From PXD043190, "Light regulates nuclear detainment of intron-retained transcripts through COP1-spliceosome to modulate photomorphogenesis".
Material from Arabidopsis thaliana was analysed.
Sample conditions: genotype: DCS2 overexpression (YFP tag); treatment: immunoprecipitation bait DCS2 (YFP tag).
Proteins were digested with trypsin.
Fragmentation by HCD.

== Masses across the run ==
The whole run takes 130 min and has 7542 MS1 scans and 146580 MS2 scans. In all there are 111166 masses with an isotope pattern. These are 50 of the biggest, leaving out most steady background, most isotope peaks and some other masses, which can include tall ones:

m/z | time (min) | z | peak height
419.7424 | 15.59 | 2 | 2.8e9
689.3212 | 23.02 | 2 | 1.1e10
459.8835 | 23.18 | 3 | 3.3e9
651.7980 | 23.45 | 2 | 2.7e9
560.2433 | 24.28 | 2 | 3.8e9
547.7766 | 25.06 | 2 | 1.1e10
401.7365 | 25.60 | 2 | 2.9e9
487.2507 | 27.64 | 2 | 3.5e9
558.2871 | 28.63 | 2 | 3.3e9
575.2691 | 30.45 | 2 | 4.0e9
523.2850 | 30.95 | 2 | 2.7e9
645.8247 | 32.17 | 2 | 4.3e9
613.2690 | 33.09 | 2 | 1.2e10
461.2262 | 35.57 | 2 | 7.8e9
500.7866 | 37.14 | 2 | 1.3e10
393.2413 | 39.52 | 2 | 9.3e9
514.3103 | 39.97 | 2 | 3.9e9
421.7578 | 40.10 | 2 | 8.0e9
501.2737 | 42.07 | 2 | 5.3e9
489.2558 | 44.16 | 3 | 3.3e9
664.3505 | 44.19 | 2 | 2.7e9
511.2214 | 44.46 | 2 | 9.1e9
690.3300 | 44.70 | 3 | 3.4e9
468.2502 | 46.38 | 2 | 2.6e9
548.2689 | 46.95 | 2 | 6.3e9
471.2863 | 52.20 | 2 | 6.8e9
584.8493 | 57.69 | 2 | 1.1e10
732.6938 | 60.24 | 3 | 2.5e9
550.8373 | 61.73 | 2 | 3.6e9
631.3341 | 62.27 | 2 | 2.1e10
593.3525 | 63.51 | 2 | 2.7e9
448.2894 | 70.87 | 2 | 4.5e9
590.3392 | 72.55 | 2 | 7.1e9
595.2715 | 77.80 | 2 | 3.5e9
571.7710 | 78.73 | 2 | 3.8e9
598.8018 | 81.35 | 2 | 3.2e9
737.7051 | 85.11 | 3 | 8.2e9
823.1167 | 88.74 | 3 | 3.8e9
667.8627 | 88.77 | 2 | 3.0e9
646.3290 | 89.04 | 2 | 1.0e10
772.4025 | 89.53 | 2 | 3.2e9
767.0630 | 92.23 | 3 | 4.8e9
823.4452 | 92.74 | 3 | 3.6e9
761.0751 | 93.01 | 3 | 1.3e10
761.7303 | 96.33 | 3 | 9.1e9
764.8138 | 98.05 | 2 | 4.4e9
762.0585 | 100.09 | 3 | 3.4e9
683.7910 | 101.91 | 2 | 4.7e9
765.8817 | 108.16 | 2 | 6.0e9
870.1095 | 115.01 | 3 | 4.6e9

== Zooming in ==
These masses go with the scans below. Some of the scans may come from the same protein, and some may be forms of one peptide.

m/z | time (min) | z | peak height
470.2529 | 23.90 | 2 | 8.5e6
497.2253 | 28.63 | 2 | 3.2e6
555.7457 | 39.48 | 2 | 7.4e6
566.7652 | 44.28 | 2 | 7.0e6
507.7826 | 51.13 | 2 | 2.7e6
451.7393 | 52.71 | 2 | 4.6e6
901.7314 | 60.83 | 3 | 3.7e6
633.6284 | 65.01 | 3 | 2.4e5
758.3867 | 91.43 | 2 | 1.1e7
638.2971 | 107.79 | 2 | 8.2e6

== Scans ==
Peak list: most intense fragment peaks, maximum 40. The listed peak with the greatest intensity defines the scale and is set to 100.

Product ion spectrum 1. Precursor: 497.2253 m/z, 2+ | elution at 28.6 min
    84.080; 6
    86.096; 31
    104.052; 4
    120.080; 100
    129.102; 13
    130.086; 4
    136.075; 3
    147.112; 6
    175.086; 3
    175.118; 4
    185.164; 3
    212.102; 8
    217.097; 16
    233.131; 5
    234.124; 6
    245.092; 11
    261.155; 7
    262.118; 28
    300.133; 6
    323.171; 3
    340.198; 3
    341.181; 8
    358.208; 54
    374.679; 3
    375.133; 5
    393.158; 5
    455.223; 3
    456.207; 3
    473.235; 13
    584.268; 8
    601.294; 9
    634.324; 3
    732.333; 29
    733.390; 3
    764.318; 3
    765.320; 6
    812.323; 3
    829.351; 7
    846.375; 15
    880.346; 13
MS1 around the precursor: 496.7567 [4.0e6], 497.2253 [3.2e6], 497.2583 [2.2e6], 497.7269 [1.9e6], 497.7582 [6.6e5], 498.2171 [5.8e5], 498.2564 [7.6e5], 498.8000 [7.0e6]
First choice: FNMQDPNK
Confidence: 99%
Protein: Glutamate--tRNA ligase, cytoplasmic (At5g26710, O82462)
Fragment annotation:
    84.080; 6 <Imm-K-NH3>
    86.096; 31 <n/a>
    104.052; 4 <Imm-M>
    120.080; 100 <Imm-F>
    129.102; 13 <y1-H2O>
    130.086; 4 <y1-NH3>
    136.075; 3 <n/a>
    147.112; 6 <y1>
    175.086; 3 <n/a>
    175.118; 4 <n/a>
    185.164; 3 <n/a>
    212.102; 8 <internal PN>
    217.097; 16 <n/a>
    233.131; 5 <n/a>
    234.124; 6 <a2>
    245.092; 11 <b2-NH3>
    261.155; 7 <y2>
    262.118; 28 <b2>
    300.133; 6 <n/a>
    323.171; 3 <n/a>
    340.198; 3 <y3-H2O>
    341.181; 8 <y3-NH3>
    358.208; 54 <y3>
    374.679; 3 <n/a>
    375.133; 5 <internal MQD>
    393.158; 5 <b3>
    455.223; 3 <y4-H2O>
    456.207; 3 <y4-NH3>
    473.235; 13 <y4>
    584.268; 8 <y5-NH3>
    601.294; 9 <y5>
    634.324; 3 <n/a>
    732.333; 29 <y6>
    733.390; 3 <n/a>
    764.318; 3 <n/a>
    765.320; 6 <n/a>
    812.323; 3 <n/a>
    829.351; 7 <y7-NH3>
    846.375; 15 <y7>
    880.346; 13 <n/a>

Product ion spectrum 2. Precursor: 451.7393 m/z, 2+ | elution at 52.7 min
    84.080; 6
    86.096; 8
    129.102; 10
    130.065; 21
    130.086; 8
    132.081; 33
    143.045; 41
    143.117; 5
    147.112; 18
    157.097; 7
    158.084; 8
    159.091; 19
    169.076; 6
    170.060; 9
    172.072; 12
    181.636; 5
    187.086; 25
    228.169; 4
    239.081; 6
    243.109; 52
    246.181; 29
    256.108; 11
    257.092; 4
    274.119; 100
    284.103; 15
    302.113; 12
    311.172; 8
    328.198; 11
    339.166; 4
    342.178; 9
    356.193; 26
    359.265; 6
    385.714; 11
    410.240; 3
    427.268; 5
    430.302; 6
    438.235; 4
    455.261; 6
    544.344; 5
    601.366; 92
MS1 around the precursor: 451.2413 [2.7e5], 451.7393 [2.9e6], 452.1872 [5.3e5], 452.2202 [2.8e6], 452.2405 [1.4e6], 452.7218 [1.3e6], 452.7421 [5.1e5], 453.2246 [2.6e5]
First choice: DWGNAIVK
Confidence: 99%
Protein: Glutamate--tRNA ligase, cytoplasmic (At5g26710, O82462)
Fragment annotation:
    84.080; 6 <Imm-K-NH3>
    86.096; 8 <Imm-L/I>
    129.102; 10 <y1-H2O>
    130.065; 21 <n/a>
    130.086; 8 <y1-NH3>
    132.081; 33 <n/a>
    143.045; 41 <n/a>
    143.117; 5 <n/a>
    147.112; 18 <y1>
    157.097; 7 <n/a>
    158.084; 8 <n/a>
    159.091; 19 <Imm-W>
    169.076; 6 <n/a>
    170.060; 9 <n/a>
    172.072; 12 <internal GN>
    181.636; 5 <n/a>
    187.086; 25 <n/a>
    228.169; 4 <y2-H2O>
    239.081; 6 <n/a>
    243.109; 52 <internal GNA>
    246.181; 29 <y2>
    256.108; 11 <n/a>
    257.092; 4 <n/a>
    274.119; 100 <a2>
    284.103; 15 <b2-H2O>
    302.113; 12 <b2>
    311.172; 8 <n/a>
    328.198; 11 <n/a>
    339.166; 4 <n/a>
    342.178; 9 <n/a>
    356.193; 26 <internal GNAI>
    359.265; 6 <y3>
    385.714; 11 <y7-NH3²⁺>
    410.240; 3 <n/a>
    427.268; 5 <n/a>
    430.302; 6 <y4>
    438.235; 4 <n/a>
    455.261; 6 <n/a>
    544.344; 5 <y5>
    601.366; 92 <y6>

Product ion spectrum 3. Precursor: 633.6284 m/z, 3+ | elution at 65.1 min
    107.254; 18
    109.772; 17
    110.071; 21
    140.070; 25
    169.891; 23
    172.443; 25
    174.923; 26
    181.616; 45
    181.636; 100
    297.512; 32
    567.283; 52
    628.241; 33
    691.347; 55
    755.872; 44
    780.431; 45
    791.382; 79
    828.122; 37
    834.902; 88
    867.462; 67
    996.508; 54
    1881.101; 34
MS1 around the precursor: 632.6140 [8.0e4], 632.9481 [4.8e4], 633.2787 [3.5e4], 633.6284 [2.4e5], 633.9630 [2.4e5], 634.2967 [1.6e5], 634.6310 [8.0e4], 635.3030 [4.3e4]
First choice: ETSAEFTHESYETVLR
Confidence: 99%
Protein: Ubiquitin carboxyl-terminal hydrolase-related protein (At3g47910, F4JCR3)
Fragment annotation:
    107.254; 18 <n/a>
    109.772; 17 <n/a>
    110.071; 21 <Imm-H>
    140.070; 25 <n/a>
    169.891; 23 <n/a>
    172.443; 25 <n/a>
    174.923; 26 <n/a>
    181.616; 45 <n/a>
    181.636; 100 <n/a>
    297.512; 32 <n/a>
    567.283; 52 <y9²⁺>
    628.241; 33 <n/a>
    691.347; 55 <y11²⁺>
    755.872; 44 <y12²⁺>
    780.431; 45 <y6>
    791.382; 79 <y13²⁺>
    828.122; 37 <n/a>
    834.902; 88 <y14²⁺>
    867.462; 67 <y7>
    996.508; 54 <y8>
    1881.101; 34 <n/a>

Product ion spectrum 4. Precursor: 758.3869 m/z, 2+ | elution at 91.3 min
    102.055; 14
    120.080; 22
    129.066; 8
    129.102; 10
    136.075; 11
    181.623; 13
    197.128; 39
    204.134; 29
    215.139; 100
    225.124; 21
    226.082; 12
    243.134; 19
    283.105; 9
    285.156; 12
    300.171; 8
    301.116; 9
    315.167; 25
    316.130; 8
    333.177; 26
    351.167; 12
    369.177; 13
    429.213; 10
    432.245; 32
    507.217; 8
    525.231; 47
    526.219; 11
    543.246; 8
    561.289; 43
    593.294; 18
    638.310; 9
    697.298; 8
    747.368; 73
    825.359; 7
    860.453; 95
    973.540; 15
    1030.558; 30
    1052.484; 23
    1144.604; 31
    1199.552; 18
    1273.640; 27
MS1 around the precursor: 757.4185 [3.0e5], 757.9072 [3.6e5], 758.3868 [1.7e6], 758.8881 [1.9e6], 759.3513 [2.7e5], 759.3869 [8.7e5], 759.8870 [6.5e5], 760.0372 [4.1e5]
First choice: EIENGILWEVEGK
Confidence: 99%
Protein: Translationally-controlled tumor protein 1 (TCTP1, P31265)
Fragment annotation:
    102.055; 14 <a1>
    120.080; 22 <n/a>
    129.066; 8 <n/a>
    129.102; 10 <y1-H2O>
    136.075; 11 <n/a>
    181.623; 13 <n/a>
    197.128; 39 <n/a>
    204.134; 29 <y2>
    215.139; 100 <a2>
    225.124; 21 <b2-H2O>
    226.082; 12 <n/a>
    243.134; 19 <b2>
    283.105; 9 <internal ENG-H2O>
    285.156; 12 <internal NGI>
    300.171; 8 <internal LW>
    301.116; 9 <internal ENG>
    315.167; 25 <y3-H2O>
    316.130; 8 <internal WE>
    333.177; 26 <y3>
    351.167; 12 <n/a>
    369.177; 13 <n/a>
    429.213; 10 <internal LWE>
    432.245; 32 <y4>
    507.217; 8 <n/a>
    525.231; 47 <b5-H2O>
    526.219; 11 <b5-NH3>
    543.246; 8 <b5>
    561.289; 43 <y5>
    593.294; 18 <n/a>
    638.310; 9 <b6-H2O>
    697.298; 8 <n/a>
    747.368; 73 <y6>
    825.359; 7 <n/a>
    860.453; 95 <y7>
    973.540; 15 <y8>
    1030.558; 30 <y9>
    1052.484; 23 <n/a>
    1144.604; 31 <y10>
    1199.552; 18 <n/a>
    1273.640; 27 <y11>

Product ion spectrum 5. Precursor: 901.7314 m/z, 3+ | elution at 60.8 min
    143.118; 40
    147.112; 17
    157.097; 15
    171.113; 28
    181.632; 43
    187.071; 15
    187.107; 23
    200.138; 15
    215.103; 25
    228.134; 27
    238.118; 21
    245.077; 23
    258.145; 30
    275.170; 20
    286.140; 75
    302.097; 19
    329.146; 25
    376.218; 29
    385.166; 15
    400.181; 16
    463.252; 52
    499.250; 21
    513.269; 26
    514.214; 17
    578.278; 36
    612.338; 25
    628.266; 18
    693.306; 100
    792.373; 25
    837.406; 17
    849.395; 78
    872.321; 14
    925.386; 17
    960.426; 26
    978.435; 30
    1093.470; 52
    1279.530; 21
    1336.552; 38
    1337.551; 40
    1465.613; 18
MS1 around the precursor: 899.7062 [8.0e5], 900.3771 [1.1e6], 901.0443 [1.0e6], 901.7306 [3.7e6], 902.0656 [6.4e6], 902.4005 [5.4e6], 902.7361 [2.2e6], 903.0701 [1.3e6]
First choice: AVDVNIGANPSAEEGGEDEGVDDSTQK
Confidence: 99%
Protein: Translationally-controlled tumor protein 1 (TCTP1, P31265)
Fragment annotation:
    143.118; 40 <a2>
    147.112; 17 <y1>
    157.097; 15 <internal GV>
    171.113; 28 <b2>
    181.632; 43 <n/a>
    187.071; 15 <internal EG>
    187.107; 23 <internal VD-CO>
    200.138; 15 <internal NI-CO>
    215.103; 25 <internal VD>
    228.134; 27 <internal NI>
    238.118; 21 <n/a>
    245.077; 23 <internal ED>
    258.145; 30 <a3>
    275.170; 20 <y2>
    286.140; 75 <b3>
    302.097; 19 <internal GED>
    329.146; 25 <internal DVN>
    376.218; 29 <y3>
    385.166; 15 <n/a>
    400.181; 16 <n/a>
    463.252; 52 <y4>
    499.250; 21 <b5>
    513.269; 26 <n/a>
    514.214; 17 <internal PSAEE>
    578.278; 36 <y5>
    612.338; 25 <b6>
    628.266; 18 <n/a>
    693.306; 100 <y6>
    792.373; 25 <y7>
    837.406; 17 <b9-NH3>
    849.395; 78 <y8>
    872.321; 14 <n/a>
    925.386; 17 <y18²⁺>
    960.426; 26 <y9-H2O>
    978.435; 30 <y9>
    1093.470; 52 <y10>
    1279.530; 21 <y12>
    1336.552; 38 <y13>
    1337.551; 40 <y13+i>
    1465.613; 18 <n/a>

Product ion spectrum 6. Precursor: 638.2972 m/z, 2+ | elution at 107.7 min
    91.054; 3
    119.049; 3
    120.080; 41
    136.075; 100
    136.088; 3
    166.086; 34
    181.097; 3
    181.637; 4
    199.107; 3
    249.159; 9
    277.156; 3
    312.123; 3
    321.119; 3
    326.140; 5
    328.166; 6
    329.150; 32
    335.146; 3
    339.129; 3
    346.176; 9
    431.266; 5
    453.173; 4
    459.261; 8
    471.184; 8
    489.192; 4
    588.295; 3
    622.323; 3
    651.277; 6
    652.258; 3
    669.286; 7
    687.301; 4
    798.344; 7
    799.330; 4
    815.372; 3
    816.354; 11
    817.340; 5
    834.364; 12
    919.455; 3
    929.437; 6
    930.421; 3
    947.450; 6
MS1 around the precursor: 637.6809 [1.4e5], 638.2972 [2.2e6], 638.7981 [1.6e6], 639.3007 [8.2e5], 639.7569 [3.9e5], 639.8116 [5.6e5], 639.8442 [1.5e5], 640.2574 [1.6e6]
First choice: EGSTNPTFLYF
Confidence: 99%
Protein: Translationally-controlled tumor protein 1 (TCTP1, P31265)
Fragment annotation:
    91.054; 3 <n/a>
    119.049; 3 <n/a>
    120.080; 41 <Imm-F>
    136.075; 100 <Imm-Y>
    136.088; 3 <n/a>
    166.086; 34 <y1>
    181.097; 3 <internal PT-H2O>
    181.637; 4 <n/a>
    199.107; 3 <internal PT>
    249.159; 9 <internal LY-CO>
    277.156; 3 <internal LY>
    312.123; 3 <n/a>
    321.119; 3 <n/a>
    326.140; 5 <n/a>
    328.166; 6 <internal PTF-H2O>
    329.150; 32 <y2>
    335.146; 3 <n/a>
    339.129; 3 <n/a>
    346.176; 9 <internal PTF>
    431.266; 5 <n/a>
    453.173; 4 <n/a>
    459.261; 8 <internal PTFL>
    471.184; 8 <b5-H2O>
    489.192; 4 <b5>
    588.295; 3 <n/a>
    622.323; 3 <internal PTFLY>
    651.277; 6 <n/a>
    652.258; 3 <n/a>
    669.286; 7 <b7-H2O>
    687.301; 4 <b7>
    798.344; 7 <n/a>
    799.330; 4 <n/a>
    815.372; 3 <n/a>
    816.354; 11 <b8-H2O>
    817.340; 5 <b8-NH3>
    834.364; 12 <b8>
    919.455; 3 <a9>
    929.437; 6 <b9-H2O>
    930.421; 3 <b9-NH3>
    947.450; 6 <b9>

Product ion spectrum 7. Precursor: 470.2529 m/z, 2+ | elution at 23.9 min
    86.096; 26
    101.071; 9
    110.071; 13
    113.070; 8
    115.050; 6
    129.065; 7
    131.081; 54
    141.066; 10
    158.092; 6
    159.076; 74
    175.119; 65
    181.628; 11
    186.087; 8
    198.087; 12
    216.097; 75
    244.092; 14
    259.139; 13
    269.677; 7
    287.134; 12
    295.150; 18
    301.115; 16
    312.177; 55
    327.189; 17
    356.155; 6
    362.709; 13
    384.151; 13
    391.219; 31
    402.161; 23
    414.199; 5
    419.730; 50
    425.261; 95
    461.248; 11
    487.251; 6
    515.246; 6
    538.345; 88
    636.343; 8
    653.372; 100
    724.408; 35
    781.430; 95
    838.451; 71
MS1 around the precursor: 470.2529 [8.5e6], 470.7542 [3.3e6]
First choice: QDSALIHR
Confidence: 99%
Protein: Ubiquitin carboxyl-terminal hydrolase-related protein (At3g47910, F4JCR3)
Fragment annotation:
    86.096; 26 <Imm-L/I>
    101.071; 9 <a1>
    110.071; 13 <Imm-H>
    113.070; 8 <n/a>
    115.050; 6 <n/a>
    129.065; 7 <n/a>
    131.081; 54 <internal SA-CO>
    141.066; 10 <internal SA-H2O>
    158.092; 6 <y1-NH3>
    159.076; 74 <internal SA>
    175.119; 65 <y1>
    181.628; 11 <n/a>
    186.087; 8 <n/a>
    198.087; 12 <n/a>
    216.097; 75 <a2>
    244.092; 14 <b2>
    259.139; 13 <n/a>
    269.677; 7 <y4²⁺>
    287.134; 12 <n/a>
    295.150; 18 <y2-NH3>
    301.115; 16 <n/a>
    312.177; 55 <y2>
    327.189; 17 <n/a>
    356.155; 6 <n/a>
    362.709; 13 <n/a>
    384.151; 13 <b4-H2O>
    391.219; 31 <n/a>
    402.161; 23 <b4>
    414.199; 5 <n/a>
    419.730; 50 <n/a>
    425.261; 95 <y3>
    461.248; 11 <p-H2O²⁺>
    487.251; 6 <a5>
    515.246; 6 <b5>
    538.345; 88 <y4>
    636.343; 8 <n/a>
    653.372; 100 <n/a>
    724.408; 35 <n/a>
    781.430; 95 <n/a>
    838.451; 71 <n/a>

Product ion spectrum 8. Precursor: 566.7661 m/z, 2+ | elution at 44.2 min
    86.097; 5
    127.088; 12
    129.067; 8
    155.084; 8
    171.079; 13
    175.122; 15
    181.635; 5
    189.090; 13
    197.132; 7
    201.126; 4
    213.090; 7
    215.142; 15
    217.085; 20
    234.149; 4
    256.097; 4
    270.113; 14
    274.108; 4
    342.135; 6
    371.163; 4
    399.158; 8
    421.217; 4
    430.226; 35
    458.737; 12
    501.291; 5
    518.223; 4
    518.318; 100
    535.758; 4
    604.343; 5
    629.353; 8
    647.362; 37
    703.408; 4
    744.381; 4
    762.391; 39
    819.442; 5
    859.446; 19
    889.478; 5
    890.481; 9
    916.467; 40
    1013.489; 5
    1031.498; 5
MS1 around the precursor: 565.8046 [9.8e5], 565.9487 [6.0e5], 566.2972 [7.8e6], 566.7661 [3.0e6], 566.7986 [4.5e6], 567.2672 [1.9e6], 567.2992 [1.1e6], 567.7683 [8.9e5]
First choice: TDGPDEPFVR
Confidence: 99%
Protein: Glutamate--tRNA ligase, cytoplasmic (At5g26710, O82462)
Fragment annotation:
    86.097; 5 <n/a>
    127.088; 12 <internal GP-CO>
    129.067; 8 <n/a>
    155.084; 8 <internal GP>
    171.079; 13 <n/a>
    175.122; 15 <y1>
    181.635; 5 <n/a>
    189.090; 13 <a2>
    197.132; 7 <n/a>
    201.126; 4 <n/a>
    213.090; 7 <internal PD>
    215.142; 15 <n/a>
    217.085; 20 <b2>
    234.149; 4 <n/a>
    256.097; 4 <b3-H2O>
    270.113; 14 <internal DGP>
    274.108; 4 <b3>
    342.135; 6 <internal PDE>
    371.163; 4 <b4>
    399.158; 8 <internal GPDE>
    421.217; 4 <y7-H2O²⁺>
    430.226; 35 <y7²⁺>
    458.737; 12 <y8²⁺>
    501.291; 5 <y4-NH3>
    518.223; 4 <n/a>
    518.318; 100 <y4>
    535.758; 4 <n/a>
    604.343; 5 <n/a>
    629.353; 8 <y5-H2O>
    647.362; 37 <y5>
    703.408; 4 <n/a>
    744.381; 4 <y6-H2O>
    762.391; 39 <y6>
    819.442; 5 <n/a>
    859.446; 19 <y7>
    889.478; 5 <n/a>
    890.481; 9 <n/a>
    916.467; 40 <y8>
    1013.489; 5 <y9-H2O>
    1031.498; 5 <y9>

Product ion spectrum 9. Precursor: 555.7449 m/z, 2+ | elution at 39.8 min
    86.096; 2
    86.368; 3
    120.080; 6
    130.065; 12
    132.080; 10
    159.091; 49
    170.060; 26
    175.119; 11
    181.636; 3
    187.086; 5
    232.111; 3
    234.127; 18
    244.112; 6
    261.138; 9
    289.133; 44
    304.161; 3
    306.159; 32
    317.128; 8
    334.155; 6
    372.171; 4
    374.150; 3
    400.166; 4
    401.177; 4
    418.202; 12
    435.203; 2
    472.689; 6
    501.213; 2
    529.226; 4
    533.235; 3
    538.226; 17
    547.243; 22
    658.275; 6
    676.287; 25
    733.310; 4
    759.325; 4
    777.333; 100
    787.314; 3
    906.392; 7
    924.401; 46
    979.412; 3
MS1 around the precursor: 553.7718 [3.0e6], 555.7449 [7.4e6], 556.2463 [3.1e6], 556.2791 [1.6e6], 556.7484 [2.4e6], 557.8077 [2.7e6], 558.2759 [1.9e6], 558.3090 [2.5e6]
First choice: WFTEENER
Confidence: 99%
Protein: NADPH--cytochrome P450 reductase 1 (ATR1, Q9SB48)
Fragment annotation:
    86.096; 2 <n/a>
    86.368; 3 <n/a>
    120.080; 6 <Imm-F>
    130.065; 12 <n/a>
    132.080; 10 <n/a>
    159.091; 49 <Imm-W>
    170.060; 26 <n/a>
    175.119; 11 <y1>
    181.636; 3 <n/a>
    187.086; 5 <n/a>
    232.111; 3 <n/a>
    234.127; 18 <n/a>
    244.112; 6 <n/a>
    261.138; 9 <n/a>
    289.133; 44 <n/a>
    304.161; 3 <y2>
    306.159; 32 <a2>
    317.128; 8 <n/a>
    334.155; 6 <b2>
    372.171; 4 <n/a>
    374.150; 3 <n/a>
    400.166; 4 <n/a>
    401.177; 4 <y3-NH3>
    418.202; 12 <y3>
    435.203; 2 <b3>
    472.689; 6 <n/a>
    501.213; 2 <n/a>
    529.226; 4 <n/a>
    533.235; 3 <n/a>
    538.226; 17 <n/a>
    547.243; 22 <y4>
    658.275; 6 <y5-H2O>
    676.287; 25 <y5>
    733.310; 4 <n/a>
    759.325; 4 <y6-H2O>
    777.333; 100 <y6>
    787.314; 3 <n/a>
    906.392; 7 <y7-H2O>
    924.401; 46 <y7>
    979.412; 3 <n/a>

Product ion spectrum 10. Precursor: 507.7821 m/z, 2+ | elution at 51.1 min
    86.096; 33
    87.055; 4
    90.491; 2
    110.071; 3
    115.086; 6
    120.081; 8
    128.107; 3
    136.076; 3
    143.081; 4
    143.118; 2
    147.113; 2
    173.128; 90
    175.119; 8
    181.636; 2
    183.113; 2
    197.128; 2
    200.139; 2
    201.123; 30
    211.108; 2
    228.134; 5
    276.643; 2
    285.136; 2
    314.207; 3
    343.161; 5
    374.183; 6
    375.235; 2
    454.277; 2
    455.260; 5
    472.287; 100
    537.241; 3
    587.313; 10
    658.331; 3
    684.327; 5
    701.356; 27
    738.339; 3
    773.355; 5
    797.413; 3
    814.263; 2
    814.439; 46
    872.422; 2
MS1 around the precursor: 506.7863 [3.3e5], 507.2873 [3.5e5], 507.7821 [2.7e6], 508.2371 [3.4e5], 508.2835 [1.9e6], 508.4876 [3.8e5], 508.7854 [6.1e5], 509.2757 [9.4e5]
First choice: LSLNDPVTR
Confidence: 99%
Protein: Uncharacterized protein (AXX17_ATUG03410, A0A178U5S5)
Fragment annotation:
    86.096; 33 <Imm-L/I>
    87.055; 4 <Imm-N>
    90.491; 2 <n/a>
    110.071; 3 <n/a>
    115.086; 6 <n/a>
    120.081; 8 <n/a>
    128.107; 3 <n/a>
    136.076; 3 <n/a>
    143.081; 4 <n/a>
    143.118; 2 <n/a>
    147.113; 2 <n/a>
    173.128; 90 <a2>
    175.119; 8 <y1>
    181.636; 2 <n/a>
    183.113; 2 <b2-H2O>
    197.128; 2 <internal PV>
    200.139; 2 <n/a>
    201.123; 30 <b2>
    211.108; 2 <n/a>
    228.134; 5 <y4-NH3²⁺>
    276.643; 2 <n/a>
    285.136; 2 <n/a>
    314.207; 3 <b3>
    343.161; 5 <internal LND>
    374.183; 6 <n/a>
    375.235; 2 <y3>
    454.277; 2 <y4-H2O>
    455.260; 5 <y4-NH3>
    472.287; 100 <y4>
    537.241; 3 <n/a>
    587.313; 10 <y5>
    658.331; 3 <n/a>
    684.327; 5 <y6-NH3>
    701.356; 27 <y6>
    738.339; 3 <n/a>
    773.355; 5 <n/a>
    797.413; 3 <y7-NH3>
    814.263; 2 <n/a>
    814.439; 46 <y7>
    872.422; 2 <n/a>

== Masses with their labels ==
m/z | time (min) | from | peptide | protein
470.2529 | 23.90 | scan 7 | QDSALIHR | Ubiquitin carboxyl-terminal hydrolase-related protein (F4JCR3)
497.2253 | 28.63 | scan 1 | FNMQDPNK | At5g26710
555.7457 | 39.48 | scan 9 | WFTEENER | ATR1
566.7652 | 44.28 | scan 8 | TDGPDEPFVR | At5g26710
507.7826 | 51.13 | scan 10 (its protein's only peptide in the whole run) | LSLNDPVTR | Uncharacterized protein (A0A178U5S5) (rests on one peptide)
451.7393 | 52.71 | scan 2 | DWGNAIVK | At5g26710
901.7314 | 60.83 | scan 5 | AVDVNIGANPSAEEGGEDEGVDDSTQK | TCTP1
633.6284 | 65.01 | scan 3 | ETSAEFTHESYETVLR | Ubiquitin carboxyl-terminal hydrolase-related protein (F4JCR3)
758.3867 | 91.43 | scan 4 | EIENGILWEVEGK | TCTP1
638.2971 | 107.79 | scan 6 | EGSTNPTFLYF | TCTP1

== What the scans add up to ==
- Scans 1, 2 and 8: 3 peptides of Glutamate--tRNA ligase, cytoplasmic (At5g26710, O82462). These scans cover residues 358-365, 537-546 and 588-595 of its 719 residues.
- Scans 3 and 7: 2 peptides of Ubiquitin carboxyl-terminal hydrolase-related protein (At3g47910, F4JCR3). These scans cover residues 87-94 and 757-772 of its 1607 residues.
- Scans 4, 5 and 6: 3 peptides of Translationally-controlled tumor protein 1 (TCTP1, P31265). These scans cover residues 22-34, 40-66 and 149-159 of its 168 residues.